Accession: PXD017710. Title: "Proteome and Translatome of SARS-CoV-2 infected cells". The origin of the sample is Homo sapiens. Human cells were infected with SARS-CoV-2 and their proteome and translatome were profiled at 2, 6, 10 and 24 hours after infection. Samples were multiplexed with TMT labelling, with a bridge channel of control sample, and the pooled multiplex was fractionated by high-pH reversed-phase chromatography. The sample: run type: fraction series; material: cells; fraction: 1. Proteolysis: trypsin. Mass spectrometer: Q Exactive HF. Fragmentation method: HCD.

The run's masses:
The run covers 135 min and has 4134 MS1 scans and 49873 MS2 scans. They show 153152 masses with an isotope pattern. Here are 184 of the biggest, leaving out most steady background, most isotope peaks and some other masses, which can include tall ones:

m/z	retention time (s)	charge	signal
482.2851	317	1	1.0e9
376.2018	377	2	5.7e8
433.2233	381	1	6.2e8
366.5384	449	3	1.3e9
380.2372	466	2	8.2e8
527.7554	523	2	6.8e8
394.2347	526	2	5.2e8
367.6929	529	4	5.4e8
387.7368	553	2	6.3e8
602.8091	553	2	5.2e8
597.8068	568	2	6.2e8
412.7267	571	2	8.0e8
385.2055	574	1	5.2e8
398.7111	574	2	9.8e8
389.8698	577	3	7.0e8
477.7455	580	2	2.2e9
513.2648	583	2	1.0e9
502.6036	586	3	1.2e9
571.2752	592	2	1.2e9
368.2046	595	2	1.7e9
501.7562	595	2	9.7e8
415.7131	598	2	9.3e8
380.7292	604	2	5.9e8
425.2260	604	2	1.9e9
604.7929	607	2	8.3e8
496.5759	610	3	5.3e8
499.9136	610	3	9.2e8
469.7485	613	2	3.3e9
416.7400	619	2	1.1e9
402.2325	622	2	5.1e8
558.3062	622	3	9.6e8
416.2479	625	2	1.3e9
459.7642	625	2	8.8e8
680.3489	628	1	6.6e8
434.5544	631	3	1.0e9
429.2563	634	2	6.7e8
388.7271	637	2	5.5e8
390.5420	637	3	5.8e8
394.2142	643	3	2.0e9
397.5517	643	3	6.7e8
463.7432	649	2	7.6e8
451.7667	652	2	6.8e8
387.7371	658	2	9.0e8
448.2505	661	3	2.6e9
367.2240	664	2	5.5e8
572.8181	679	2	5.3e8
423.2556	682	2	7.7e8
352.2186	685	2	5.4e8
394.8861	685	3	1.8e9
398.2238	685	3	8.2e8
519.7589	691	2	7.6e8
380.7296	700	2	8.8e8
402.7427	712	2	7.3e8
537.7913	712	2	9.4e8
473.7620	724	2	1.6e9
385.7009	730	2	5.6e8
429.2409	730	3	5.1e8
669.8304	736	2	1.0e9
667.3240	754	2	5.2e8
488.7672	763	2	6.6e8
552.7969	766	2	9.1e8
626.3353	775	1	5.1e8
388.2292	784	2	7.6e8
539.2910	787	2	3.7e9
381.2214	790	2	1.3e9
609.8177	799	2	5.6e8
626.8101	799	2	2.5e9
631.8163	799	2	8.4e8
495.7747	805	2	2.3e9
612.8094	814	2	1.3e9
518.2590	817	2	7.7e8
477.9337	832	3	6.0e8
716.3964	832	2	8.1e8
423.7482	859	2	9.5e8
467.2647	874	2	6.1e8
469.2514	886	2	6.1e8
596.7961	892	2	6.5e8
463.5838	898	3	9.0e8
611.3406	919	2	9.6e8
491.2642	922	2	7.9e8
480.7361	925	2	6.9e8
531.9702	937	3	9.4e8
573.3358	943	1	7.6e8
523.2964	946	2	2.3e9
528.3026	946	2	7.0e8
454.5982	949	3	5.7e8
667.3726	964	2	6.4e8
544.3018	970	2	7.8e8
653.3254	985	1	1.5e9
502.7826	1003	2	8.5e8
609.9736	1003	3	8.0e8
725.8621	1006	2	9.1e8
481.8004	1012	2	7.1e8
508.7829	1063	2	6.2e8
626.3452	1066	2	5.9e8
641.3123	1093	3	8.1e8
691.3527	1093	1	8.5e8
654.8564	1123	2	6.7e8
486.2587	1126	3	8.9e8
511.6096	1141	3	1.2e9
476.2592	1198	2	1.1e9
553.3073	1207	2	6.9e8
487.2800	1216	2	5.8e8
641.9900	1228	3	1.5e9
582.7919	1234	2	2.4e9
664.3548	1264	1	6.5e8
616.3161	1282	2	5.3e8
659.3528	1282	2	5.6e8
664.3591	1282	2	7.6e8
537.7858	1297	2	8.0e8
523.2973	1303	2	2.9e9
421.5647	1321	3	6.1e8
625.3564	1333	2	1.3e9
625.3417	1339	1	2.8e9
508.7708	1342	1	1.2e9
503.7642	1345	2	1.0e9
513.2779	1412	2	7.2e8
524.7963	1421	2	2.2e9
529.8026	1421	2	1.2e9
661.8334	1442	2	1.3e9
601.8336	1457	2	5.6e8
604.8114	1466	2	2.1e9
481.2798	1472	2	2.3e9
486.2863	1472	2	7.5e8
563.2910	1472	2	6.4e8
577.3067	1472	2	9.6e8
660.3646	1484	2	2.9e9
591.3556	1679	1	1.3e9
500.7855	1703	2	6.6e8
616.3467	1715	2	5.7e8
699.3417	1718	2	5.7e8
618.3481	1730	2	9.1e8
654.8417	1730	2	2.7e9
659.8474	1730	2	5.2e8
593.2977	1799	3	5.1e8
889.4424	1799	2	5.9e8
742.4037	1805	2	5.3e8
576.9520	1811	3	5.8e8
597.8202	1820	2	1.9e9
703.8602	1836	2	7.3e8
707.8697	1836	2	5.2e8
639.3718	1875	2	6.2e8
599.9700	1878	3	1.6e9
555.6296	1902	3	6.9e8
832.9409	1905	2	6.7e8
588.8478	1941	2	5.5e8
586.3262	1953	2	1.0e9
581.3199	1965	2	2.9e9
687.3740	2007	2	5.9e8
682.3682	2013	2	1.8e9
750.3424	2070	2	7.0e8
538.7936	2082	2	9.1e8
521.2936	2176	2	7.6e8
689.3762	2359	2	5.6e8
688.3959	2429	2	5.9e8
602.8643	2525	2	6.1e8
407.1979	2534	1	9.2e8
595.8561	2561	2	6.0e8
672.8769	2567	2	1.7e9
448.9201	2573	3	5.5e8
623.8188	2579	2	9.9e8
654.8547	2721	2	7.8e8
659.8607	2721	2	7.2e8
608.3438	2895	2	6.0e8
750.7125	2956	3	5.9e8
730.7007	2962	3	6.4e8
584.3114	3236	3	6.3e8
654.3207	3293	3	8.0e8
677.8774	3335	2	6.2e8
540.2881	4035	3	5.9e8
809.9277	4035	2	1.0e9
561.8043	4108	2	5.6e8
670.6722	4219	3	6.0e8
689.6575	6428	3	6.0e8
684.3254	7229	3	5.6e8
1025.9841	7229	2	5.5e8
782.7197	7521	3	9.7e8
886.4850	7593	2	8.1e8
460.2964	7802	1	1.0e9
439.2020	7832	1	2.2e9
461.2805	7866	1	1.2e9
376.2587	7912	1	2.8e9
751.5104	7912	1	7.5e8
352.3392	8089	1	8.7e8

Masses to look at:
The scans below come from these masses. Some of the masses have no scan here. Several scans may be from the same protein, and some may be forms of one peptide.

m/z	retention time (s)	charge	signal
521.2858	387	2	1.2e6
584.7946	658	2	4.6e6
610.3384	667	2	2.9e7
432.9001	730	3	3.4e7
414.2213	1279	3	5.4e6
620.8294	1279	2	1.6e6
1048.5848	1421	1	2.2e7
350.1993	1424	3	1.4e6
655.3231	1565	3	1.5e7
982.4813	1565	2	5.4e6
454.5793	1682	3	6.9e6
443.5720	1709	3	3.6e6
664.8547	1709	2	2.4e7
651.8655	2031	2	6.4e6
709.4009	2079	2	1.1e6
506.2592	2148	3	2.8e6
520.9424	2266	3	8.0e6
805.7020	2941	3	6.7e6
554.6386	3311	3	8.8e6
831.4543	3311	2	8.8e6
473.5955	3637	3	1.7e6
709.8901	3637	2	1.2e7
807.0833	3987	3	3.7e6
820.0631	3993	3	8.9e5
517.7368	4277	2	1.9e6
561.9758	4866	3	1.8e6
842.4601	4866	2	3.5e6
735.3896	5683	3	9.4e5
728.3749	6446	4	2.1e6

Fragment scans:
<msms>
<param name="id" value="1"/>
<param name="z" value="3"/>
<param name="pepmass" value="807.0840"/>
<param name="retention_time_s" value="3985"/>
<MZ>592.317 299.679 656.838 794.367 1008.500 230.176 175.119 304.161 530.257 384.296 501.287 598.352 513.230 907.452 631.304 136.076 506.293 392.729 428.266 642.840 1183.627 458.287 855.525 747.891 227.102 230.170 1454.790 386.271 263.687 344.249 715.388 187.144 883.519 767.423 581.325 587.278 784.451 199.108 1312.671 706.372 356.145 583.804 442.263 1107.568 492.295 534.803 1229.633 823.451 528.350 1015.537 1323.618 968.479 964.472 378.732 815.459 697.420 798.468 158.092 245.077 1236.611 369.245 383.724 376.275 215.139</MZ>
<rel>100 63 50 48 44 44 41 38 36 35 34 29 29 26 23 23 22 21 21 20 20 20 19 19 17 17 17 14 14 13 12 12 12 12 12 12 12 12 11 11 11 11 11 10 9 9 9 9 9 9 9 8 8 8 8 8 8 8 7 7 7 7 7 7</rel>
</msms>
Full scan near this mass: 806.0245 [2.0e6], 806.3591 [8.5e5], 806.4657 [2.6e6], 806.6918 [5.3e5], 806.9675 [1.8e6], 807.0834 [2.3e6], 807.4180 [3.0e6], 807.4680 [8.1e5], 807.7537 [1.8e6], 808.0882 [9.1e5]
Fragment annotation: 175.119 [y1 +R] | 304.161 [y2 +E] | 530.257 [y4 +PE] | 631.304 [y5 +T] | 794.367 [y6 +Y] | 907.452 [y7 +L] | 1008.500 [y8 +T] | 1107.568 [y9 +V] | 1236.611 [y10 +E] | 386.271 [b1 +[+229.1629]-R] | 598.352 [b3 +PD] | 299.679 [b3++] | 697.420 [b4 +V] | 784.451 [b5 +S] | 392.729 [b5++] | 883.519 [b6 +V] | 442.263 [b6++] | 506.293 [b7++ +Q] | 534.803 [b8++ +G] | 1183.627 [b9 +D] | 592.317 [b9++] | 1312.671 [b10 +E] | 656.838 [b10++] | 706.372 [b11++ +V] | 158.092 [y1-NH3] | 513.230 [y4-NH3] | 581.325 [b3-NH3] | 767.423 [b5-NH3] | 383.724 [b5-H2O++] | 583.804 [b9-NH3++] | 747.891 [b12-H2O++] | 855.525 [a6] | 187.144 [int. TL-CO] | 199.108 [int. TP] | 215.139 [int. TL] | 227.102 [int. PE] | 245.077 [int. DE] | 356.145 [int. PEE] | 136.076 [imm Y] | 230.170 [whole tag]
Rank 1: [+229.1629]-RPDVSVQGDEVTLYTPEER
Reliability: 0.99
Protein: Exosome complex component RRP45 (EXOSC9, Q06265)

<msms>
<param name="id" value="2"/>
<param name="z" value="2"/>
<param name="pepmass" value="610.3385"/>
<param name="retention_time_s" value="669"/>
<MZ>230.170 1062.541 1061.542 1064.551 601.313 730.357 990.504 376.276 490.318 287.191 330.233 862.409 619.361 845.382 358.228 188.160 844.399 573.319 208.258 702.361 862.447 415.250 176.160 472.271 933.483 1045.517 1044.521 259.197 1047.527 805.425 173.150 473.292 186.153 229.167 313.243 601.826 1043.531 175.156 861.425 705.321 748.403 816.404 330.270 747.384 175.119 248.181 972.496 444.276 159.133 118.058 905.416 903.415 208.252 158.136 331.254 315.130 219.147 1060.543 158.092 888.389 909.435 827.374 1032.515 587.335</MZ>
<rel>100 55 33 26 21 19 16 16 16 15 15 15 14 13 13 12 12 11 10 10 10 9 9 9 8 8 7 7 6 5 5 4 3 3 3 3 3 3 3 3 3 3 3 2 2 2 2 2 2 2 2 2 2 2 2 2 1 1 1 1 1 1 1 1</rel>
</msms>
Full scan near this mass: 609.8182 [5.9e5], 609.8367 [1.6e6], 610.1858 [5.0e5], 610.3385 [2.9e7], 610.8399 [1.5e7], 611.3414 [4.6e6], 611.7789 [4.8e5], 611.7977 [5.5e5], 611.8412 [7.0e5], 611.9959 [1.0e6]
Fragment annotation: 376.276 [y1 +K[+229.1629]] | 490.318 [y2 +N] | 619.361 [y3 +E] | 748.403 [y4 +E] | 805.425 [y5 +G] | 862.447 [y6 +G] | 933.483 [y7 +A] | 287.191 [b1 +[+229.1629]-G] | 358.228 [b2 +A] | 415.250 [b3 +G] | 472.271 [b4 +G] | 601.313 [b5 +E] | 730.357 [b6 +E] | 844.399 [b7 +N] | 473.292 [y2-NH3] | 827.374 [b7-NH3] | 259.197 [a1] | 330.233 [a2] | 444.276 [a4] | 573.319 [a5] | 702.361 [a6] | 816.404 [a7] | 601.826 [precursor-NH3++] | 315.130 [int. AGGE] | 230.170 [whole tag]
Rank 1: [+229.1629]-GAGGEENK[+229.1629]
Reliability: 0.99
Protein: Signal recognition particle subunit SRP68 (SRP68, Q9UHB9)

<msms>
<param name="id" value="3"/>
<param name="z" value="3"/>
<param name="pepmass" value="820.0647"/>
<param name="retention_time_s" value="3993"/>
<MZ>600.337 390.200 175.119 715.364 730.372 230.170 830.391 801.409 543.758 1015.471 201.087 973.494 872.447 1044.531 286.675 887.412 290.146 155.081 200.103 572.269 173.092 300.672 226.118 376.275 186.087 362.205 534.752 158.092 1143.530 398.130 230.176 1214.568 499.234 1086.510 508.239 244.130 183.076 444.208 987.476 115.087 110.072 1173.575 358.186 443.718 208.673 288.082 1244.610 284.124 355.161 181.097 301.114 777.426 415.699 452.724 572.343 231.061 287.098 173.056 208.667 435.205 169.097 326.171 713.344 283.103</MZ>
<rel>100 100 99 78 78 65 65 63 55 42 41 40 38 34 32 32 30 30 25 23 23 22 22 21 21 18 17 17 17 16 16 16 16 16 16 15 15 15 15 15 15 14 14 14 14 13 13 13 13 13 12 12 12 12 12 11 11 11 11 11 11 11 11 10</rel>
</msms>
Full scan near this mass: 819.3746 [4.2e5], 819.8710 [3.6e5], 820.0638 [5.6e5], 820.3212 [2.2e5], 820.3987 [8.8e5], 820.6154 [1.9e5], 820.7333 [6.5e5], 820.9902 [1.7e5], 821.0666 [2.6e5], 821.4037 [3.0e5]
Fragment annotation: 175.119 [y1 +R] | 290.146 [y2 +D] | 730.372 [y6] | 801.409 [y7 +A] | 872.447 [y8 +A] | 973.494 [y9 +T] | 1044.531 [y10 +A] | 1173.575 [y11 +E] | 1244.610 [y12 +A] | 390.200 [b1 +[+229.1629]-C[+57.0215]] | 600.337 [b3 +PL] | 715.364 [b4 +D] | 830.391 [b5 +D] | 887.412 [b6 +G] | 1015.471 [b7 +Q] | 1086.510 [b8 +A] | 1143.530 [b9 +G] | 1214.568 [b10 +A] | 158.092 [y1-NH3] | 713.344 [y6-NH3] | 362.205 [a1] | 572.343 [a3] | 987.476 [a7] | 155.081 [int. AT-H2O] | 169.097 [int. AP] | 173.056 [int. DG] | 173.092 [int. AT] | 183.076 [int. AE-H2O] | 186.087 [int. GQ] | 200.103 [int. QA] | 201.087 [int. AE] | 226.118 [int. ATA-H2O] | 231.061 [int. DD] | 244.130 [int. ATA] | 288.082 [int. DDG] | 301.114 [int. DGQ] | 326.171 [int. PLD] | 230.170 [whole tag]
Rank 1: [+229.1629]-C[+57.0215]PLDDGQAGAAEATAAPTLEDR
Reliability: 0.99
Protein: G-protein-signaling modulator 1 (GPSM1, Q86YR5)

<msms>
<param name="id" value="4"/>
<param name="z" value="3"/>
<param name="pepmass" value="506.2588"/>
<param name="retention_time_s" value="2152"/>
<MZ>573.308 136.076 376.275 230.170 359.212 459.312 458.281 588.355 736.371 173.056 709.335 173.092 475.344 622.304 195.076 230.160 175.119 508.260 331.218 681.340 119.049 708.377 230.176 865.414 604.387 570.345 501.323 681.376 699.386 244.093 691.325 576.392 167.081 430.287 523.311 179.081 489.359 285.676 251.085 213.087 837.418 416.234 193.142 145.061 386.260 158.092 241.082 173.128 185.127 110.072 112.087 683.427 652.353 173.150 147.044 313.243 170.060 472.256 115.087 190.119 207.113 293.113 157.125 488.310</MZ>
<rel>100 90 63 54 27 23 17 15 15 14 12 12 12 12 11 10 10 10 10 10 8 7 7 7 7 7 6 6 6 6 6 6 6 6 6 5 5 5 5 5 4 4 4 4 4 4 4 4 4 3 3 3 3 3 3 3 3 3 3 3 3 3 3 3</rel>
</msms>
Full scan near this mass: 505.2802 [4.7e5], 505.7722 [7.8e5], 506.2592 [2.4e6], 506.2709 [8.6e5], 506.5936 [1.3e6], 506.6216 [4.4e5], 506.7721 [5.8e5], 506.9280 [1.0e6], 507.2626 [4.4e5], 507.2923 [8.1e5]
Fragment annotation: 376.275 [y1 +K[+229.1629]] | 523.311 [y2 +M[+15.9949]] | 652.353 [y3 +E] | 359.212 [b1 +[+229.1629]-E] | 458.281 [b2 +V] | 573.308 [b3 +D] | 736.371 [b4 +Y] | 865.414 [b5 +E] | 459.312 [y2-CH4SO] | 588.355 [y3-CH4SO] | 331.218 [a1] | 430.287 [a2] | 708.377 [a4] | 837.418 [a5] | 293.113 [int. YE] | 136.076 [imm Y] | 230.170 [whole tag]
Rank 1: [+229.1629]-EVDYEEM[+15.9949]K[+229.1629]
Reliability: 0.99
Protein: Desmoglein-2 (DSG2, Q14126)

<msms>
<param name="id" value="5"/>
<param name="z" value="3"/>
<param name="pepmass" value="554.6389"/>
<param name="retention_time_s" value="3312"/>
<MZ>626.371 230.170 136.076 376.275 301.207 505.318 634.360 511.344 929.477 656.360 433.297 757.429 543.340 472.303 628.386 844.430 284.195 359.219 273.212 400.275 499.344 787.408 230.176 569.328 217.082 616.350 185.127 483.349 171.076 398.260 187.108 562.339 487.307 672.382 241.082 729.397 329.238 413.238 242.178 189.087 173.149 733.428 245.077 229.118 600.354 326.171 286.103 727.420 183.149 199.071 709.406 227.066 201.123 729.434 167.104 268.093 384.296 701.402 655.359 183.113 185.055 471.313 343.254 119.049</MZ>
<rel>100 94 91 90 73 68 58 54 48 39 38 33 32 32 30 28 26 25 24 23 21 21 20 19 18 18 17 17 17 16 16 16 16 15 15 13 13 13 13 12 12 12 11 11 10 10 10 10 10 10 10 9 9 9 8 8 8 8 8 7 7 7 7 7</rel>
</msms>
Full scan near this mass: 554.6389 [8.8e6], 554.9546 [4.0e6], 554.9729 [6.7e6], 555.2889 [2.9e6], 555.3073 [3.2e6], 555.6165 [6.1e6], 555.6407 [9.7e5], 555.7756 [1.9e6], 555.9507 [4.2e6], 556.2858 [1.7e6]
Fragment annotation: 376.275 [y1 +K[+229.1629]] | 505.318 [y2 +E] | 634.360 [y3 +E] | 733.428 [y4 +V] | 301.207 [b1 +[+229.1629]-A] | 398.260 [b2 +P] | 511.344 [b3 +I] | 626.371 [b4 +D] | 727.420 [b5 +T] | 929.477 [b7 +SD] | 487.307 [y2-H2O] | 616.350 [y3-H2O] | 709.406 [b5-H2O] | 273.212 [a1] | 483.349 [a3] | 326.171 [int. PID] | 230.170 [whole tag]
Rank 1: [+229.1629]-APIDTSDVEEK[+229.1629]
Reliability: 0.99
Protein: Exosome complex component RRP45 (EXOSC9, Q06265)
Likely interfering peptide: [+229.1629]-VAVEEVDEEGK[+229.1629] (3+), giving 400.275 [b2] | 433.297 [y2] | 499.344 [b3] | 562.339 [y3] | 628.386 [b4] | 757.429 [b5]

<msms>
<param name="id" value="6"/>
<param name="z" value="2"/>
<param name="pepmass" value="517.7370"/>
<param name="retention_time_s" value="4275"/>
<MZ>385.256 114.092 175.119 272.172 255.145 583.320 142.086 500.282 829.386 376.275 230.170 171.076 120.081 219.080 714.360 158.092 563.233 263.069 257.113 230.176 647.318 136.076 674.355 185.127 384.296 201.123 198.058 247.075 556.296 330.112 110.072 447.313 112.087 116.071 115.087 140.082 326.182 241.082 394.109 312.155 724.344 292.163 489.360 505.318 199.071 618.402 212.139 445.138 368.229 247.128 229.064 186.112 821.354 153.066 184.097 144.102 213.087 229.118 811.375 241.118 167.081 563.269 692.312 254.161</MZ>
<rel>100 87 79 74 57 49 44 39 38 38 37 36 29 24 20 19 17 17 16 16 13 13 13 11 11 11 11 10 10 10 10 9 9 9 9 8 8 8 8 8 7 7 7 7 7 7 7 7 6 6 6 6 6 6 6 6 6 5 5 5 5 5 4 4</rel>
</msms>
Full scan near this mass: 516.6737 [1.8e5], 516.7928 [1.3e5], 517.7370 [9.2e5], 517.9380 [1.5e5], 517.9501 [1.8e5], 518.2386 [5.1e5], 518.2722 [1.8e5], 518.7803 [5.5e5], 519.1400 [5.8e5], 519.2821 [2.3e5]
Fragment annotation: 175.119 [y1 +R] | 272.172 [y2 +P] | 385.256 [y3 +L] | 500.282 [y4 +D] | 647.318 [y5 +M[+15.9949]] | 142.086 [b1 +[+42.0106]-V] | 257.113 [b2 +D] | 158.092 [y1-NH3] | 254.161 [y2-H2O] | 255.145 [y2-NH3] | 368.229 [y3-NH3] | 583.320 [y5-CH4SO] | 714.360 [y6-CH4SO] | 829.386 [y7-CH4SO] | 114.092 [a1] | 229.118 [a2] | 219.080 [int. DM-CO] | 247.075 [int. DM] | 263.069 [int. M[+15.9949]D] | 394.109 [int. DMM[+15.9949]] | 112.087 [imm R-NH3]
Rank 1: [+42.0106]-VDMM[+15.9949]DLPR
Reliability: 0.98
Protein: Replication protein A 14 kDa subunit (RPA3, P35244)

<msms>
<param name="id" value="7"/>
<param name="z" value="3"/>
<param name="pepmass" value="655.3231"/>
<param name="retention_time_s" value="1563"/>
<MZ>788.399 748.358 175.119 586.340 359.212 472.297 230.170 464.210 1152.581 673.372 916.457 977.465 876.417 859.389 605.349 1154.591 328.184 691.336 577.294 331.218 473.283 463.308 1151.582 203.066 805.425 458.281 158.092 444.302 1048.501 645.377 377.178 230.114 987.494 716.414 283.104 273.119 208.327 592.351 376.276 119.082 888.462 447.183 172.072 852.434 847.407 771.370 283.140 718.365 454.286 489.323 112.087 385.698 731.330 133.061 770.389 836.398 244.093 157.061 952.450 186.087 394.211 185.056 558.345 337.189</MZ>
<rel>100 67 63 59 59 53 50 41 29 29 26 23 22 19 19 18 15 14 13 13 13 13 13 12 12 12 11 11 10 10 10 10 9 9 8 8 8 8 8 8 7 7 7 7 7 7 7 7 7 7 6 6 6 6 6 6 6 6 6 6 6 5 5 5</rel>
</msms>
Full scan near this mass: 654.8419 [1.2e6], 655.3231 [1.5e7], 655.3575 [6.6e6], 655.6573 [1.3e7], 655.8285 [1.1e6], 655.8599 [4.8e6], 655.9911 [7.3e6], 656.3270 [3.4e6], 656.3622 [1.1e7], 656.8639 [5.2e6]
Fragment annotation: 175.119 [y1 +R] | 377.178 [y3 +SD] | 464.210 [y4 +S] | 577.294 [y5 +I] | 691.336 [y6 +N] | 748.358 [y7 +G] | 876.417 [y8 +Q] | 977.465 [y9 +T] | 1048.501 [y10 +A] | 359.212 [b1 +[+229.1629]-E] | 472.297 [b2 +I] | 586.340 [b3 +N] | 673.372 [b4 +S] | 788.399 [b5 +D] | 916.457 [b6 +Q] | 987.494 [b7 +A] | 158.092 [y1-NH3] | 273.119 [y2-NH3] | 447.183 [y4-NH3] | 731.330 [y7-NH3] | 859.389 [y8-NH3] | 454.286 [b2-H2O] | 770.389 [b5-H2O] | 771.370 [b5-NH3] | 331.218 [a1] | 444.302 [a2] | 558.345 [a3] | 645.377 [a4] | 888.462 [a6] | 172.072 [int. GN] | 185.056 [int. SD-H2O] | 186.087 [int. QG] | 203.066 [int. SD] | 230.114 [int. TQ] | 244.093 [int. DQ] | 112.087 [imm R-NH3] | 230.170 [whole tag]
Rank 1: [+229.1629]-EINSDQATQGNISSDR
Reliability: 0.99
Protein: Sister chromatid cohesion protein PDS5 homolog A (PDS5A, Q29RF7)

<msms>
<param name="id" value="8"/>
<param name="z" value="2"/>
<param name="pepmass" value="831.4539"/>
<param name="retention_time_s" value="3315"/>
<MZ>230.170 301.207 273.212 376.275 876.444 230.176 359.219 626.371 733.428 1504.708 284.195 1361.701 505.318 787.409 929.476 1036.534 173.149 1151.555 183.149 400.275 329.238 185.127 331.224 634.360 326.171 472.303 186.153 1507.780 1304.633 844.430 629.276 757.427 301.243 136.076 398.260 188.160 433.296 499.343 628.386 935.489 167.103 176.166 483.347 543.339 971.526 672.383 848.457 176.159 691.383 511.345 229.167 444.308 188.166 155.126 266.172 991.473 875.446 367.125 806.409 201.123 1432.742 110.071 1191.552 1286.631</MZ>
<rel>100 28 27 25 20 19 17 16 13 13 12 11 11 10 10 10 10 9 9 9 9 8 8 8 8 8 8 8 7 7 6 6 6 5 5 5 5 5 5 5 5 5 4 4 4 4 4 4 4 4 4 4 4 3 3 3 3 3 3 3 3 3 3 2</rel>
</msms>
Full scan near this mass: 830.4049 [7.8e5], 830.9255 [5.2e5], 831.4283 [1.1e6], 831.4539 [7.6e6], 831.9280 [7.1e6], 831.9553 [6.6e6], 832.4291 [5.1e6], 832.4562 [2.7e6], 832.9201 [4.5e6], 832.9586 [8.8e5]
The same neutral mass as scan 5, in a different charge state and at about the same time. Shared peaks include scan 5's b2, b3, b4, b7, y1, y2, y3 and y4.
Fragment annotation: 376.275 [y1 +K[+229.1629]] | 505.318 [y2 +E] | 634.360 [y3 +E] | 733.428 [y4 +V] | 848.457 [y5 +D] | 935.489 [y6 +S] | 1036.534 [y7 +T] | 1151.555 [y8 +D] | 1361.701 [y10 +PI] | 301.207 [b1 +[+229.1629]-A] | 398.260 [b2 +P] | 511.345 [b3 +I] | 626.371 [b4 +D] | 929.476 [b7 +TSD] | 1286.631 [b10 +VEE] | 273.212 [a1] | 483.347 [a3] | 326.171 [int. PID] | 629.276 [int. PIDTSD] | 230.170 [whole tag]
Rank 1: [+229.1629]-APIDTSDVEEK[+229.1629]
Reliability: 0.99
Protein: Exosome complex component RRP45 (EXOSC9, Q06265)
Likely interfering peptide: [+229.1629]-VAVEEVDEEGK[+229.1629] (2+), giving 400.275 [b2] | 433.296 [y2] | 499.343 [b3] | 628.386 [b4] | 691.383 [y4] | 757.427 [b5] | 806.409 [y5] | 971.526 [b7]

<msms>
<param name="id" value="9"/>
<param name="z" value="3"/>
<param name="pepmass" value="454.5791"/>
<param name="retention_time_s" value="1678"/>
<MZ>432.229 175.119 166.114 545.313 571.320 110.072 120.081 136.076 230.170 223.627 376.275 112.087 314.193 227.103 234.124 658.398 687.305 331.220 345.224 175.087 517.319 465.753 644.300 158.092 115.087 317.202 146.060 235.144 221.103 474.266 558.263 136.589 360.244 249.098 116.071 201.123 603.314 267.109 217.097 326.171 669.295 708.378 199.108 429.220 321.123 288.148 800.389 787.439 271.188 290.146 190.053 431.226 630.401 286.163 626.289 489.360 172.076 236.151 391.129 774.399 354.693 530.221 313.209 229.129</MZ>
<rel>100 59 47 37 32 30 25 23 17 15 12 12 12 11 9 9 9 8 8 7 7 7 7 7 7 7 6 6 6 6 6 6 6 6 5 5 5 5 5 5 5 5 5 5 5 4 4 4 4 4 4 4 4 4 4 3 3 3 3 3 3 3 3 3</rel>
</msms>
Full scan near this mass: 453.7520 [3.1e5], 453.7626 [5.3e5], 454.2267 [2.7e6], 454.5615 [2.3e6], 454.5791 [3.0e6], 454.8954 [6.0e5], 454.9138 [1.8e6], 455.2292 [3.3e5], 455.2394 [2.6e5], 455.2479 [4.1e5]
Fragment annotation: 175.119 [y1 +R] | 331.220 [y2 +R] | 166.114 [y2++] | 223.627 [y3++ +D] | 288.148 [y4++ +E] | 465.753 [y7++ +LLE] | 317.202 [b1 +[+229.1629]-S] | 432.229 [b2 +D] | 545.313 [b3 +L] | 658.398 [b4 +L] | 787.439 [b5 +E] | 158.092 [y1-NH3] | 313.209 [y2-H2O] | 314.193 [y2-NH3] | 429.220 [y3-NH3] | 558.263 [y4-NH3] | 687.305 [y5-NH3] | 800.389 [y6-NH3] | 517.319 [a3] | 630.401 [a4] | 530.221 [int. EEDR] | 112.087 [imm R-NH3] | 230.170 [whole tag]
Rank 1: [+229.1629]-SDLLEEDRR
Reliability: 0.99
Protein: Ras-related protein Rab-24 (RAB24, Q969Q5)

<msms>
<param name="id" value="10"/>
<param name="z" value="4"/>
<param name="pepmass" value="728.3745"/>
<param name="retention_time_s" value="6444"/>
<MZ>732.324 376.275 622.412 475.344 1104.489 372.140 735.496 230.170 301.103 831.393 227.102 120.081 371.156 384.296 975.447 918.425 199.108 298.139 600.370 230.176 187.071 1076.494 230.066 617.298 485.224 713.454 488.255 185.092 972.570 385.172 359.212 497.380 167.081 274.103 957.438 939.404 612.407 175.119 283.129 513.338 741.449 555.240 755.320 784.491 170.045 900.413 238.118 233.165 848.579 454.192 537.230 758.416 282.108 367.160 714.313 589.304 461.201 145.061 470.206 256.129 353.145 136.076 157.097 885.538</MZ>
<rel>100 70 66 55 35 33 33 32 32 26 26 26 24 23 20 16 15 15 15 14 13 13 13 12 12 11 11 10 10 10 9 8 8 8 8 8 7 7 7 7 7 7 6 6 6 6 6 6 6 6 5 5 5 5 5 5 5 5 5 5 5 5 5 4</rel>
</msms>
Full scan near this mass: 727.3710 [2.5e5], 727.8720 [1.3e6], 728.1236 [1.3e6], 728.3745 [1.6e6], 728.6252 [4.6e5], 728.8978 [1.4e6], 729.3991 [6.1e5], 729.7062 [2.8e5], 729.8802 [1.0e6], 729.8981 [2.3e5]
Fragment annotation: 376.275 [y1 +K[+229.1629]] | 475.344 [y2 +V] | 622.412 [y3 +F] | 735.496 [y4 +L] | 848.579 [y5 +I] | 359.212 [b1 +[+229.1629]-E] | 488.255 [b2 +E] | 617.298 [b3 +E] | 732.324 [b4 +D] | 831.393 [b5 +V] | 918.425 [b6 +S] | 975.447 [b7 +G] | 1104.489 [b8 +E] | 714.313 [b4-H2O] | 900.413 [b6-H2O] | 957.438 [b7-H2O] | 589.304 [a3] | 1076.494 [a8] | 145.061 [int. SG] | 157.097 [int. SP-CO] | 167.081 [int. SP-H2O] | 185.092 [int. SP] | 187.071 [int. GE] | 199.108 [int. EP-CO] | 227.102 [int. EP] | 238.118 [int. ASP-H2O] | 256.129 [int. ASP] | 274.103 [int. SGE] | 298.139 [int. PEA] | 371.156 [int. SGEP] | 385.172 [int. PEAS] | 120.081 [imm F] | 230.170 [whole tag]
Rank 1: [+229.1629]-EEEDVSGEPEASPSADTTILFVK[+229.1629] with an M+2 precursor
Reliability: 0.99
Protein: Translocon-associated protein subunit alpha (SSR1, P43307)

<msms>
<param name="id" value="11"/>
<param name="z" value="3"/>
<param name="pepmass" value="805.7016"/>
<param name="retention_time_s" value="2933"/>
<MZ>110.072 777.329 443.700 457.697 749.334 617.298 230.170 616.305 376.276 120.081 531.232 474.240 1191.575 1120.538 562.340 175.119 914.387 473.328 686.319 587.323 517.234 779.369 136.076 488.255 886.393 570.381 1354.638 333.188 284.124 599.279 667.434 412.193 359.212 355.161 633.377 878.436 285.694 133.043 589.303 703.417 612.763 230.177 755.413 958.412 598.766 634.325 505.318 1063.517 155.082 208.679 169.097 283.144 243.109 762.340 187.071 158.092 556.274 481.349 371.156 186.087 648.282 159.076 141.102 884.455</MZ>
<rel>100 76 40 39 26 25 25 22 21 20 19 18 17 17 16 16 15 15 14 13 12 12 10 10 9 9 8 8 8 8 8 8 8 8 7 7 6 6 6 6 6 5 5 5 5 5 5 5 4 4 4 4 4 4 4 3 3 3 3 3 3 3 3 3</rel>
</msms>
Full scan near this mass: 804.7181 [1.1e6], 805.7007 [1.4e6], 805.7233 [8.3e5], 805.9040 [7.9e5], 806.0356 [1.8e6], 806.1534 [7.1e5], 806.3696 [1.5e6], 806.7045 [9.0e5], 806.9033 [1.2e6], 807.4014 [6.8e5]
Fragment annotation: 175.119 [y1 +R] | 333.188 [y3 +AS] | 616.305 [y6 +PGE] | 779.369 [y7 +Y] | 878.436 [y8 +V] | 1063.517 [y10 +GQ] | 1120.538 [y11 +G] | 1191.575 [y12 +A] | 1354.638 [y13 +Y] | 359.212 [b1 +[+229.1629]-E] | 488.255 [b2 +E] | 617.298 [b3 +E] | 777.329 [b4 +C[+57.0215]] | 914.387 [b5 +H] | 457.697 [b5++] | 531.232 [b6++ +F] | 612.763 [b7++ +Y] | 648.282 [b8++ +A] | 158.092 [y1-NH3] | 762.340 [y7-NH3] | 589.303 [a3] | 749.334 [a4] | 886.393 [a5] | 155.082 [int. PG] | 159.076 [int. AS] | 186.087 [int. GQ] | 187.071 [int. GE] | 243.109 [int. GGQ] | 284.124 [int. PGE] | 355.161 [int. PGEA] | 110.072 [imm H] | 120.081 [imm F] | 133.043 [imm C(cam)] | 136.076 [imm Y] | 230.170 [whole tag]
Rank 1: [+229.1629]-EEEC[+57.0215]HFYAGGQVYPGEASR
Reliability: 0.99
Protein: Peroxiredoxin-4 (PRDX4, Q13162)

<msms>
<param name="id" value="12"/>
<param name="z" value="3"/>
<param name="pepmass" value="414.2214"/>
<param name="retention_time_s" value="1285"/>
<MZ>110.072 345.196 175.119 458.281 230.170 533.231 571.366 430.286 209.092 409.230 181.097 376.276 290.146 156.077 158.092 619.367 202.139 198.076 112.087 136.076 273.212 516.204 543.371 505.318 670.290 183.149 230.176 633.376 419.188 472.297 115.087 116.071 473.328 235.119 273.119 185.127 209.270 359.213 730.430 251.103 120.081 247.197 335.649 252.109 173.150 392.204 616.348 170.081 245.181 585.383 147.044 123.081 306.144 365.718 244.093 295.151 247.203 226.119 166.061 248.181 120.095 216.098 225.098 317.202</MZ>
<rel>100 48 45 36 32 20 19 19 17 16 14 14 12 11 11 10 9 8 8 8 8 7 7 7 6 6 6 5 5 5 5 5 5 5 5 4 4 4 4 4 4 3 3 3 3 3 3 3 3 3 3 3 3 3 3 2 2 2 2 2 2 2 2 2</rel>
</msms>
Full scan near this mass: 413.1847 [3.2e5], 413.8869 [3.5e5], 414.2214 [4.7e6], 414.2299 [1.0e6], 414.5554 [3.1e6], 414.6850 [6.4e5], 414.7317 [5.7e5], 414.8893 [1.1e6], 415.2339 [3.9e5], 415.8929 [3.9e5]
Fragment annotation: 175.119 [y1 +R] | 290.146 [y2 +D] | 419.188 [y3 +E] | 533.231 [y4 +N] | 670.290 [y5 +H] | 335.649 [y5++] | 345.196 [b1 +[+229.1629]-D] | 458.281 [b2 +L] | 571.366 [b3 +L] | 158.092 [y1-NH3] | 273.119 [y2-NH3] | 516.204 [y4-NH3] | 317.202 [a1] | 430.286 [a2] | 543.371 [a3] | 216.098 [int. NE-CO] | 244.093 [int. NE] | 252.109 [int. HN] | 110.072 [imm H] | 112.087 [imm R-NH3] | 230.170 [whole tag]
Rank 1: [+229.1629]-DLLHNEDR
Reliability: 0.99
Protein: Cleavage and polyadenylation specificity factor subunit 7 (CPSF7, Q8N684)

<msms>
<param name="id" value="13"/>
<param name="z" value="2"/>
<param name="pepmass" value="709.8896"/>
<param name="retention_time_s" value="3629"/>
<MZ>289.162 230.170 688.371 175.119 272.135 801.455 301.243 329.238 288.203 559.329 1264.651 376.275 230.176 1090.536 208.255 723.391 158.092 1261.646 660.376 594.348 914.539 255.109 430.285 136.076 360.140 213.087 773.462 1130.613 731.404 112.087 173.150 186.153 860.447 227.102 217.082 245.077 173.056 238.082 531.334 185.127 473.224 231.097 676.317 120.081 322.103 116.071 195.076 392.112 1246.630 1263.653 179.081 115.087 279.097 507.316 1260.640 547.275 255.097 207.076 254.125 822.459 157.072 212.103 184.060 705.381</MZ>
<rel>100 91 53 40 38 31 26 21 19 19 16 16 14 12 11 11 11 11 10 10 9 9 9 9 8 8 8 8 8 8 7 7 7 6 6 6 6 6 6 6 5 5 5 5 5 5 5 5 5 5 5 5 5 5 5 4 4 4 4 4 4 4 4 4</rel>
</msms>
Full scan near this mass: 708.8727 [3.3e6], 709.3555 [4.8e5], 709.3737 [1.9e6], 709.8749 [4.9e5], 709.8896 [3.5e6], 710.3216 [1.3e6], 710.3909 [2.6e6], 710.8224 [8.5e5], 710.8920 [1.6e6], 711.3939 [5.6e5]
Fragment annotation: 175.119 [y1 +R] | 289.162 [y2 +N] | 731.404 [y6] | 860.447 [y7 +E] | 1090.536 [y9 +TE] | 329.238 [b1 +[+229.1629]-V] | 430.285 [b2 +T] | 559.329 [b3 +E] | 688.371 [b4 +E] | 801.455 [b5 +L] | 914.539 [b6 +L] | 1130.613 [b8 +TD] | 158.092 [y1-NH3] | 272.135 [y2-NH3] | 301.243 [a1] | 531.334 [a3] | 660.376 [a4] | 773.462 [a5] | 213.087 [int. TE-H2O] | 217.082 [int. TD] | 231.097 [int. TE] | 360.140 [int. TEE] | 473.224 [int. TEEL] | 112.087 [imm R-NH3] | 230.170 [whole tag]
Rank 1: [+229.1629]-VTEELLTDNR
Reliability: 0.99
Protein: Signal recognition particle subunit SRP68 (SRP68, Q9UHB9)

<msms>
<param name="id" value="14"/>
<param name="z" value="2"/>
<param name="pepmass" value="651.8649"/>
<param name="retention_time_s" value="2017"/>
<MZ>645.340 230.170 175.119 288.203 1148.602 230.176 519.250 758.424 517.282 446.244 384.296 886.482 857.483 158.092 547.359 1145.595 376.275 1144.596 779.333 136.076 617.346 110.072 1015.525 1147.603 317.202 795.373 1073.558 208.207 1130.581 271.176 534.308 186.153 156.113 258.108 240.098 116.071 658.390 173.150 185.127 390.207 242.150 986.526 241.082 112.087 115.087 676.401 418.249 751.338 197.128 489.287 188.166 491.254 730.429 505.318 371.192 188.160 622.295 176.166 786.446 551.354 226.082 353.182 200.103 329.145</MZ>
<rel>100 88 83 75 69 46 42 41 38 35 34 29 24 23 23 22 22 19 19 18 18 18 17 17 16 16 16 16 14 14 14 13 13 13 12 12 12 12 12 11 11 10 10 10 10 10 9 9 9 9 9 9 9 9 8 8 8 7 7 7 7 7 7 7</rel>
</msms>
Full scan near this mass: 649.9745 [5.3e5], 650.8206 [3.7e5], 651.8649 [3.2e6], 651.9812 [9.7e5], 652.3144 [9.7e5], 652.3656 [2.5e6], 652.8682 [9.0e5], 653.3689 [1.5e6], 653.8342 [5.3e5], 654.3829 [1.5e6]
Fragment annotation: 175.119 [y1 +R] | 288.203 [y2 +I] | 658.390 [y5 +LQE] | 786.446 [y6 +Q] | 857.483 [y7 +A] | 986.526 [y8 +E] | 317.202 [b1 +[+229.1629]-S] | 446.244 [b2 +E] | 517.282 [b3 +A] | 645.340 [b4 +Q] | 758.424 [b5 +L] | 886.482 [b6 +Q] | 1015.525 [b7 +E] | 158.092 [y1-NH3] | 271.176 [y2-NH3] | 418.249 [a2] | 489.287 [a3] | 617.346 [a4] | 730.429 [a5] | 200.103 [int. AQ] | 240.098 [int. QE-H2O] | 242.150 [int. QL] | 258.108 [int. QE] | 329.145 [int. EAQ] | 353.182 [int. LQE-H2O] | 371.192 [int. LQE] | 112.087 [imm R-NH3] | 230.170 [whole tag]
Rank 1: [+229.1629]-SEAQLQEIR
Reliability: 0.99
Protein: Nuclear pore complex protein Nup214 (NUP214, P35658)

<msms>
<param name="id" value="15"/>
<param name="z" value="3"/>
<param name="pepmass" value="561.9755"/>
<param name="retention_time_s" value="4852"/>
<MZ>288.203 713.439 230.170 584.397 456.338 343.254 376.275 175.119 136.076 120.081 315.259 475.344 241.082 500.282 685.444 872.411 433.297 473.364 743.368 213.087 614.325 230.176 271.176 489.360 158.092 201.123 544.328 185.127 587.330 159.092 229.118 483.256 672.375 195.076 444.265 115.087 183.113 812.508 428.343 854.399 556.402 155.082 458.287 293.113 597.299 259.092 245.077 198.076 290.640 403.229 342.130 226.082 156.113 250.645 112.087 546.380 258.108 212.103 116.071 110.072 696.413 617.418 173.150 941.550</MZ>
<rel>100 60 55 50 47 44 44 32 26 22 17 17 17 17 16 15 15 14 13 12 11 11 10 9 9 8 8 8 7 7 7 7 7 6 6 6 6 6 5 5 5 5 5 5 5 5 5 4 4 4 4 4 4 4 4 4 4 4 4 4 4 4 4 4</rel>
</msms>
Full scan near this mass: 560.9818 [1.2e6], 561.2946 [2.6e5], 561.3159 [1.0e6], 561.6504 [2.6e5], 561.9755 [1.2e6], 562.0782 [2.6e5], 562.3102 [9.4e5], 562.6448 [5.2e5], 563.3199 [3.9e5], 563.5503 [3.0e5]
Fragment annotation: 175.119 [y1 +R] | 288.203 [y2 +L] | 403.229 [y3 +D] | 500.282 [y4 +P] | 250.645 [y4++] | 614.325 [y5 +N] | 743.368 [y6 +E] | 872.411 [y7 +E] | 343.254 [b1 +[+229.1629]-I] | 456.338 [b2 +I] | 584.397 [b3 +Q] | 713.439 [b4 +E] | 812.508 [b5 +V] | 941.550 [b6 +E] | 158.092 [y1-NH3] | 271.176 [y2-NH3] | 483.256 [y4-NH3] | 597.299 [y5-NH3] | 854.399 [y7-H2O] | 696.413 [b4-NH3] | 315.259 [a1] | 428.343 [a2] | 556.402 [a3] | 685.444 [a4] | 201.123 [int. EV-CO] | 212.103 [int. NP] | 213.087 [int. PD] | 229.118 [int. EV] | 241.082 [int. EE-H2O] | 258.108 [int. QE] | 259.092 [int. EE] | 112.087 [imm R-NH3] | 230.170 [whole tag]
Rank 1: [+229.1629]-IIQEVEENPDLR
Reliability: 0.99
Protein: Major centromere autoantigen B (CENPB, P07199)

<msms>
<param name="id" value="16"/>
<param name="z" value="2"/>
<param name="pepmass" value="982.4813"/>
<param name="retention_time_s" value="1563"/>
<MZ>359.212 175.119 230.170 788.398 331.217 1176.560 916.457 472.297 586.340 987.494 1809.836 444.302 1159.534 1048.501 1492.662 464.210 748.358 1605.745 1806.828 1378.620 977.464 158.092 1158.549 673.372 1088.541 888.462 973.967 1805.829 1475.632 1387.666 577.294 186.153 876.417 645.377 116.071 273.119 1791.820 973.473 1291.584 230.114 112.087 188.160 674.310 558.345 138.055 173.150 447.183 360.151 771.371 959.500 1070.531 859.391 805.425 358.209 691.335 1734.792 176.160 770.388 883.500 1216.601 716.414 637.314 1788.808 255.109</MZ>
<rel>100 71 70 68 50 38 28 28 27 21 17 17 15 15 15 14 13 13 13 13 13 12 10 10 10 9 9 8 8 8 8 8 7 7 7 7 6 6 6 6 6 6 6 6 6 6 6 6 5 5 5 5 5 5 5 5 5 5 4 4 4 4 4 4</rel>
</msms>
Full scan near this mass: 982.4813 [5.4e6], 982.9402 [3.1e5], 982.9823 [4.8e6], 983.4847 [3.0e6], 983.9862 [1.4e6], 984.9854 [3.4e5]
The same neutral mass as scan 7, in a different charge state and at about the same time. The peaks in common include that scan's y1, y4, y5, y6, y7, y8, y9 and y10.
Fragment annotation: 175.119 [y1 +R] | 464.210 [y4 +SSD] | 577.294 [y5 +I] | 691.335 [y6 +N] | 748.358 [y7 +G] | 876.417 [y8 +Q] | 977.464 [y9 +T] | 1048.501 [y10 +A] | 1176.560 [y11 +Q] | 1291.584 [y12 +D] | 1378.620 [y13 +S] | 1492.662 [y14 +N] | 1605.745 [y15 +I] | 359.212 [b1 +[+229.1629]-E] | 472.297 [b2 +I] | 586.340 [b3 +N] | 673.372 [b4 +S] | 788.398 [b5 +D] | 916.457 [b6 +Q] | 987.494 [b7 +A] | 1088.541 [b8 +T] | 1216.601 [b9 +Q] | 1387.666 [b11 +GN] | 158.092 [y1-NH3] | 273.119 [y2-NH3] | 360.151 [y3-NH3] | 447.183 [y4-NH3] | 674.310 [y6-NH3] | 859.391 [y8-NH3] | 1158.549 [y11-H2O] | 1159.534 [y11-NH3] | 1475.632 [y14-NH3] | 770.388 [b5-H2O] | 771.371 [b5-NH3] | 1070.531 [b8-H2O] | 331.217 [a1] | 444.302 [a2] | 558.345 [a3] | 645.377 [a4] | 888.462 [a6] | 959.500 [a7] | 973.473 [precursor-H2O++] | 973.967 [precursor-NH3++] | 230.114 [int. TQ] | 112.087 [imm R-NH3] | 230.170 [whole tag]
Rank 1: [+229.1629]-EINSDQATQGNISSDR
Reliability: 0.99
Protein: Sister chromatid cohesion protein PDS5 homolog A (PDS5A, Q29RF7)

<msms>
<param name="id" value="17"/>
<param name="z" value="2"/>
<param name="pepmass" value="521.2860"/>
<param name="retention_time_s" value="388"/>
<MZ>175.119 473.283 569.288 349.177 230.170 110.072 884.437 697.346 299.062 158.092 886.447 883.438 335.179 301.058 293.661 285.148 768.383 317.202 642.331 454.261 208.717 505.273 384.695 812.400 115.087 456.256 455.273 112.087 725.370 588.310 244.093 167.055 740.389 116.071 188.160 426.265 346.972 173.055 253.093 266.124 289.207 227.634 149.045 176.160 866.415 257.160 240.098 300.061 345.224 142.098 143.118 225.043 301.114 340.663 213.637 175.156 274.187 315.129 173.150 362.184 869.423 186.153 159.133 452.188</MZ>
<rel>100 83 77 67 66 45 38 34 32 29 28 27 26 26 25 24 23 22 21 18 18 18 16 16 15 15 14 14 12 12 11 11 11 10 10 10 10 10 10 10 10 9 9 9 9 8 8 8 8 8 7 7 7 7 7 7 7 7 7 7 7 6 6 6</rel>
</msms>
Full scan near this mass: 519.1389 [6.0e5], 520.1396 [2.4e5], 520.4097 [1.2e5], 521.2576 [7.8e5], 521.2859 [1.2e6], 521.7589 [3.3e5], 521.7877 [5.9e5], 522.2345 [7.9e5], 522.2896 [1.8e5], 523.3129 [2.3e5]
Fragment annotation: 175.119 [y1 +R] | 274.187 [y2 +V] | 345.224 [y3 +A] | 473.283 [y4 +Q] | 588.310 [y5 +D] | 725.370 [y6 +H] | 317.202 [b1 +[+229.1629]-S] | 454.261 [b2 +H] | 569.288 [b3 +D] | 697.346 [b4 +Q] | 349.177 [b4++] | 768.383 [b5 +A] | 384.695 [b5++] | 158.092 [y1-NH3] | 257.160 [y2-NH3] | 455.273 [y4-H2O] | 456.256 [y4-NH3] | 340.663 [b4-NH3++] | 289.207 [a1] | 426.265 [a2] | 740.389 [a5] | 244.093 [int. DQ] | 253.093 [int. HD] | 315.129 [int. DQA] | 452.188 [int. HDQA] | 110.072 [imm H] | 112.087 [imm R-NH3] | 230.170 [whole tag]
Rank 1: [+229.1629]-SHDQAVR
Reliability: 0.99
Protein: Leukotriene A-4 hydrolase (LTA4H, P09960)

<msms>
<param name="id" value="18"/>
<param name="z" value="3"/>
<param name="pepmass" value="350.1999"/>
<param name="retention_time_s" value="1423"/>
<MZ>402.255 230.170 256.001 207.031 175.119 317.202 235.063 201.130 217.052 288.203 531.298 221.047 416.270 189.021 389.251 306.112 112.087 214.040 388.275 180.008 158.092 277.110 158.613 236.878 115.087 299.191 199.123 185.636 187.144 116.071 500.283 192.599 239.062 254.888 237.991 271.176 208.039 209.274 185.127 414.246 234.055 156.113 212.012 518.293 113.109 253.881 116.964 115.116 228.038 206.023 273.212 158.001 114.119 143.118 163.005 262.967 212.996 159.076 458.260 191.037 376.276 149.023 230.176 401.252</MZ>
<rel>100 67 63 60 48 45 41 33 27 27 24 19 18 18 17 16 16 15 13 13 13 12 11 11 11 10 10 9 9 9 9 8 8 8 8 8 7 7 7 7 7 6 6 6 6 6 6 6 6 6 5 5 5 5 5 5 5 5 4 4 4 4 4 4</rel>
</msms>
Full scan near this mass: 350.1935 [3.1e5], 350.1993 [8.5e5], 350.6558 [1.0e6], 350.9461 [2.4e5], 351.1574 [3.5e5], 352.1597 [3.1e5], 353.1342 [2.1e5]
Fragment annotation: 175.119 [y1 +R] | 288.203 [y2 +L] | 389.251 [y3 +T] | 518.293 [y4 +E] | 317.202 [b1 +[+229.1629]-S] | 416.270 [b2 +V] | 531.298 [b3 +D] | 158.092 [y1-NH3] | 271.176 [y2-NH3] | 500.283 [y4-H2O] | 388.275 [a2] | 112.087 [imm R-NH3] | 230.170 [whole tag]
Rank 1: [+229.1629]-SVDETLR
Reliability: 0.99
Protein: Peroxiredoxin-4 (PRDX4, Q13162) (or a close relative)

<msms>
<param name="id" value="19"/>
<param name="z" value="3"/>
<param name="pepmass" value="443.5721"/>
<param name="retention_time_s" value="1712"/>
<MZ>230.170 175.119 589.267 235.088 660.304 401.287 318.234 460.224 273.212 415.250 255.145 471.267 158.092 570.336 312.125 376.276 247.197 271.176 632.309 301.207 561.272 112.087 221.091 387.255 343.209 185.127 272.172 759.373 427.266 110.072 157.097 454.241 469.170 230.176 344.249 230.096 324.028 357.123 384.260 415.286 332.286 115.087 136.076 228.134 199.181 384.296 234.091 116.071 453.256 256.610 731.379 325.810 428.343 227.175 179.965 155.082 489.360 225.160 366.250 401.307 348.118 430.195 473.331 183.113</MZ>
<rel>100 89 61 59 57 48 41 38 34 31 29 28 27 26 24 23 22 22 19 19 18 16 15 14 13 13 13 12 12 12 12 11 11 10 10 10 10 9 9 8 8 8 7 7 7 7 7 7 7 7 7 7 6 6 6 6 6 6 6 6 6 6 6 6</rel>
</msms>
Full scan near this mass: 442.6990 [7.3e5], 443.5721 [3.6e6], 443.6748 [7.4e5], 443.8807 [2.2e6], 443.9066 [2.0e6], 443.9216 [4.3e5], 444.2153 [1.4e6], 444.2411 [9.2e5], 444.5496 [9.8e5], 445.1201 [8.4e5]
Fragment annotation: 175.119 [y1 +R] | 272.172 [y2 +P] | 343.209 [y3 +A] | 471.267 [y4 +Q] | 570.336 [y5 +V] | 460.224 [b2 +[+229.1629]-DD] | 589.267 [b3 +E] | 660.304 [b4 +A] | 759.373 [b5 +V] | 158.092 [y1-NH3] | 255.145 [y2-NH3] | 453.256 [y4-H2O] | 454.241 [y4-NH3] | 561.272 [a3] | 632.309 [a4] | 731.379 [a5] | 112.087 [imm R-NH3] | 230.170 [whole tag]
Rank 1: [+229.1629]-DDEAVVQAPR
Reliability: 0.99
Protein: Nuclear pore complex protein Nup214 (NUP214, P35658)

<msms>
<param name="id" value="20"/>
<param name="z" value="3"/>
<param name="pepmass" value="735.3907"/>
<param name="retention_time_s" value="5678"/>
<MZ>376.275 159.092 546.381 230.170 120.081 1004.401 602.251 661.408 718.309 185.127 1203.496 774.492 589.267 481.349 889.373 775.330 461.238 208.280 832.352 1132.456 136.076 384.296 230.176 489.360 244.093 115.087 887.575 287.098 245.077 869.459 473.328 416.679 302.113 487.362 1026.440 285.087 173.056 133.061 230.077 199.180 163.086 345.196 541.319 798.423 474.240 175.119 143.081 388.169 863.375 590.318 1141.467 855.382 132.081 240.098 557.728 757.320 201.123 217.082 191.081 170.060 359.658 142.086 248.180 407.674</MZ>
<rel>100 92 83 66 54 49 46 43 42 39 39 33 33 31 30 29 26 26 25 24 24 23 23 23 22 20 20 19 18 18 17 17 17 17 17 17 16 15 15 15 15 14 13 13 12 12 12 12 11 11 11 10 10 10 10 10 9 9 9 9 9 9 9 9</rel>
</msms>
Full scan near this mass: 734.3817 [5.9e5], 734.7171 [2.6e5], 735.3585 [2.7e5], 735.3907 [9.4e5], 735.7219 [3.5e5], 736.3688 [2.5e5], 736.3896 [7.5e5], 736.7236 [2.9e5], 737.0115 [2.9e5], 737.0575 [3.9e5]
Fragment annotation: 376.275 [y1 +K[+229.1629]] | 489.360 [y2 +I] | 546.381 [y3 +G] | 661.408 [y4 +D] | 774.492 [y5 +L] | 887.575 [y6 +I] | 474.240 [b2 +[+229.1629]-ED] | 589.267 [b3 +D] | 718.309 [b4 +E] | 775.330 [b5 +G] | 832.352 [b6 +G] | 889.373 [b7 +G] | 1004.401 [b8 +D] | 1132.456 [b9 +Q] | 1203.496 [b10 +A] | 757.320 [b5-H2O] | 230.077 [int. GGD] | 244.093 [int. EGG] | 287.098 [int. GGGD] | 230.170 [whole tag]
Rank 1: [+229.1629]-EDDEGGGDQAIILDGIK[+229.1629] with an M+1 precursor
Reliability: 0.99
Protein: Exosome complex component RRP45 (EXOSC9, Q06265)

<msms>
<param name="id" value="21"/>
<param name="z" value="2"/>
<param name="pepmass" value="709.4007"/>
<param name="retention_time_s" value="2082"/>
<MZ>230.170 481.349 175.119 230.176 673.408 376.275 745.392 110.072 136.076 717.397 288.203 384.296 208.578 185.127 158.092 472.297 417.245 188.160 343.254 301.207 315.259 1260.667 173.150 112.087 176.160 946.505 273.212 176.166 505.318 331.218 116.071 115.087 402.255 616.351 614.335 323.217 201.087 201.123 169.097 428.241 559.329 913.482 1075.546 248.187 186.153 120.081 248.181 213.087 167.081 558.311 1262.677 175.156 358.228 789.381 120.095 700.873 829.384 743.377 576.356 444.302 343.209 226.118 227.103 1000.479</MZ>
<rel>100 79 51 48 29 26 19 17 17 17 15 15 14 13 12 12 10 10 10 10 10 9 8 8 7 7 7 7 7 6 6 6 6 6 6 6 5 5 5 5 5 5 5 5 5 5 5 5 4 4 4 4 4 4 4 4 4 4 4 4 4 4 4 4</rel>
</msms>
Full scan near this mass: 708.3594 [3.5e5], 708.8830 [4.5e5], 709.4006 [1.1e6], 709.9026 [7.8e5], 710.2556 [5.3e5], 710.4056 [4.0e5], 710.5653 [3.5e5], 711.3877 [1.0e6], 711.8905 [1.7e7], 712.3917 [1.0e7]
Fragment annotation: 376.275 [y1 +K[+229.1629]] | 505.318 [y2 +E] | 576.356 [y3 +A] | 673.408 [y4 +P] | 946.505 [y7 +SGE] | 1075.546 [y8 +E] | 343.254 [b1 +[+229.1629]-L] | 472.297 [b2 +E] | 559.329 [b3 +S] | 616.351 [b4 +G] | 745.392 [b5 +E] | 913.482 [b7 +PA] | 315.259 [a1] | 444.302 [a2] | 717.397 [a5] | 230.170 [whole tag]
Rank 1: [+229.1629]-LESGEPAEK[+229.1629]
Reliability: 0.99
Protein: AT-rich interactive domain-containing protein 3B (ARID3B, Q8IVW6)

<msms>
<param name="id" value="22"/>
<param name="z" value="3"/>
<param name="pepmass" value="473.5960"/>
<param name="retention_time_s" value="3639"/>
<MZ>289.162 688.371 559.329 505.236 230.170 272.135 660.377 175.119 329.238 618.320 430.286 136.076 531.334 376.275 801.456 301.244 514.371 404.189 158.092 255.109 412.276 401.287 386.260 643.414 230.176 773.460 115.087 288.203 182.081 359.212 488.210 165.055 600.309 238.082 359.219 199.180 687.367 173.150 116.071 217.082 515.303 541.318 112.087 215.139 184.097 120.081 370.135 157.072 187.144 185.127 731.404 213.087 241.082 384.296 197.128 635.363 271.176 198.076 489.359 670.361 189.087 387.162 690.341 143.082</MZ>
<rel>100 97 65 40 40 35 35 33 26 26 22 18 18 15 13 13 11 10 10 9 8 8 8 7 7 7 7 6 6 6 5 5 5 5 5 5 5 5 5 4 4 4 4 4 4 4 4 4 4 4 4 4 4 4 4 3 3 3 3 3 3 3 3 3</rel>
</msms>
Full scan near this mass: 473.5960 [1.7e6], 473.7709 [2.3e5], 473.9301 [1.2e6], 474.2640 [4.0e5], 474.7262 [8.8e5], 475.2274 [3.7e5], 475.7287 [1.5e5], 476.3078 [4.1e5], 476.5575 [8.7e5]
The same neutral mass as scan 13, at another charge and at about the same time. Shared peaks include scan 13's b1, b2, b3, b4, b5, y1, y2 and y6.
Fragment annotation: 175.119 [y1 +R] | 289.162 [y2 +N] | 404.189 [y3 +D] | 505.236 [y4 +T] | 618.320 [y5 +L] | 731.404 [y6 +L] | 329.238 [b1 +[+229.1629]-V] | 430.286 [b2 +T] | 559.329 [b3 +E] | 688.371 [b4 +E] | 801.456 [b5 +L] | 158.092 [y1-NH3] | 272.135 [y2-NH3] | 387.162 [y3-NH3] | 488.210 [y4-NH3] | 600.309 [y5-H2O] | 412.276 [b2-H2O] | 541.318 [b3-H2O] | 670.361 [b4-H2O] | 301.244 [a1] | 531.334 [a3] | 660.377 [a4] | 773.460 [a5] | 187.144 [int. LT-CO] | 189.087 [int. TD-CO] | 197.128 [int. LT-H2O] | 215.139 [int. LT] | 217.082 [int. TD] | 112.087 [imm R-NH3] | 230.170 [whole tag]
Rank 1: [+229.1629]-VTEELLTDNR
Reliability: 0.99
Protein: Signal recognition particle subunit SRP68 (SRP68, Q9UHB9)

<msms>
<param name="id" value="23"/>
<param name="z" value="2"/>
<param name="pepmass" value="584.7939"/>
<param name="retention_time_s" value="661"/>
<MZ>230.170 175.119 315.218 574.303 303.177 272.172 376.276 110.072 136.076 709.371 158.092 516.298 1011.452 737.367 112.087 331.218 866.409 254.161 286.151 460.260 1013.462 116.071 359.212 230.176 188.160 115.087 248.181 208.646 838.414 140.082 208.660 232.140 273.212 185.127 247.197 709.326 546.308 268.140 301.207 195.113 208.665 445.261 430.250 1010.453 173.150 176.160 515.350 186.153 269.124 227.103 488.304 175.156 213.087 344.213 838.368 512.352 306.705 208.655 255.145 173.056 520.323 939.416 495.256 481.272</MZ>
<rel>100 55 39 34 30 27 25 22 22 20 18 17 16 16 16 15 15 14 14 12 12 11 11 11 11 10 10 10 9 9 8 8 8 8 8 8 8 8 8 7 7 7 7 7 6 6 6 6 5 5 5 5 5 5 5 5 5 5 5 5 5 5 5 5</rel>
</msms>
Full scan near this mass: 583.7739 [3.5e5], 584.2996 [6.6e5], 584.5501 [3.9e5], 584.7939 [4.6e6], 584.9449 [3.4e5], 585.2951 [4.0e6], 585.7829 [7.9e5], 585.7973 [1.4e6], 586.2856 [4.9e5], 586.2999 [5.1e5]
Fragment annotation: 175.119 [y1 +R] | 303.177 [y2 +Q] | 709.326 [y5 +NYE] | 838.368 [y6 +E] | 331.218 [b1 +[+229.1629]-T] | 460.260 [b2 +E] | 574.303 [b3 +N] | 737.367 [b4 +Y] | 866.409 [b5 +E] | 158.092 [y1-NH3] | 286.151 [y2-NH3] | 546.308 [a3] | 709.371 [a4] | 838.414 [a5] | 112.087 [imm R-NH3] | 136.076 [imm Y] | 230.170 [whole tag]
Rank 1: [+229.1629]-TENYEQR
Reliability: 0.99
Protein: TRAF family member-associated NF-kappa-B activator (TANK, Q92844)

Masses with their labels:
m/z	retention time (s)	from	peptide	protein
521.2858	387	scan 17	[+229.1629]-SHDQAVR	LTA4H
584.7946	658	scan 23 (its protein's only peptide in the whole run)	[+229.1629]-TENYEQR	TANK (rests on one peptide)
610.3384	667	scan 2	[+229.1629]-GAGGEENK[+229.1629]	SRP68
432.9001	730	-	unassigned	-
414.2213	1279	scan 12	[+229.1629]-DLLHNEDR	CPSF7
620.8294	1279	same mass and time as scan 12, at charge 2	[+229.1629]-DLLHNEDR	CPSF7
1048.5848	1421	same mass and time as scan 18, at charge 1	[+229.1629]-SVDETLR	PRDX4 (or a close relative)
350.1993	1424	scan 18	[+229.1629]-SVDETLR	PRDX4 (or a close relative)
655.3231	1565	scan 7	[+229.1629]-EINSDQATQGNISSDR	PDS5A
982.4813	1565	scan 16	[+229.1629]-EINSDQATQGNISSDR	PDS5A
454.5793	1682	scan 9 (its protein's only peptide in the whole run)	[+229.1629]-SDLLEEDRR	RAB24 (rests on one peptide)
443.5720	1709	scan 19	[+229.1629]-DDEAVVQAPR	NUP214
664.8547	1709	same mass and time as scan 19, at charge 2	[+229.1629]-DDEAVVQAPR	NUP214
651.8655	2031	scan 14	[+229.1629]-SEAQLQEIR	NUP214
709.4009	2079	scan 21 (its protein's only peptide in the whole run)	[+229.1629]-LESGEPAEK[+229.1629]	ARID3B (rests on one peptide)
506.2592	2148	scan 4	[+229.1629]-EVDYEEM[+15.9949]K[+229.1629]	DSG2
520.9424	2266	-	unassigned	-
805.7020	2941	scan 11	[+229.1629]-EEEC[+57.0215]HFYAGGQVYPGEASR	PRDX4
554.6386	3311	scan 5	[+229.1629]-APIDTSDVEEK[+229.1629]	EXOSC9
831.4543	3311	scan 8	[+229.1629]-APIDTSDVEEK[+229.1629]	EXOSC9
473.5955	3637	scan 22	[+229.1629]-VTEELLTDNR	SRP68
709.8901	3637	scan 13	[+229.1629]-VTEELLTDNR	SRP68
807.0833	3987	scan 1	[+229.1629]-RPDVSVQGDEVTLYTPEER	EXOSC9
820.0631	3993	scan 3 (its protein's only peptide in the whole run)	[+229.1629]-C[+57.0215]PLDDGQAGAAEATAAPTLEDR	GPSM1 (rests on one peptide)
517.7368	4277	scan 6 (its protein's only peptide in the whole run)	[+42.0106]-VDMM[+15.9949]DLPR	RPA3 (rests on one peptide)
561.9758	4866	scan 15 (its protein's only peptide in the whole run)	[+229.1629]-IIQEVEENPDLR	CENPB (rests on one peptide)
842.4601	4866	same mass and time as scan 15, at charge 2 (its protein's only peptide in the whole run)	[+229.1629]-IIQEVEENPDLR	CENPB (rests on one peptide)
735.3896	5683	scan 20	[+229.1629]-EDDEGGGDQAIILDGIK[+229.1629] with an M+1 precursor	EXOSC9
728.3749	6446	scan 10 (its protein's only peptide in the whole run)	[+229.1629]-EEEDVSGEPEASPSADTTILFVK[+229.1629] with an M+2 precursor	SSR1 (rests on one peptide)

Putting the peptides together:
- Scans 1, 5, 8 and 20: 3 peptides of Exosome complex component RRP45 (EXOSC9, Q06265). These scans cover residues 162-180, 301-311 and 356-372 of its 439 residues.
- Scans 2, 13 and 22: 2 peptides of Signal recognition particle subunit SRP68 (SRP68, Q9UHB9). These scans cover residues 32-39 and 113-122 of its 627 residues.
- Scans 11 and 18: 2 peptides of Peroxiredoxin-4 (PRDX4, Q13162). These scans cover residues 48-66 and 224-230 of its 271 residues. 1 of the peptides could also come from a close relative.
- Scans 14 and 19: 2 peptides of Nuclear pore complex protein Nup214 (NUP214, P35658). These scans cover residues 807-815 and 1005-1014 of its 2090 residues.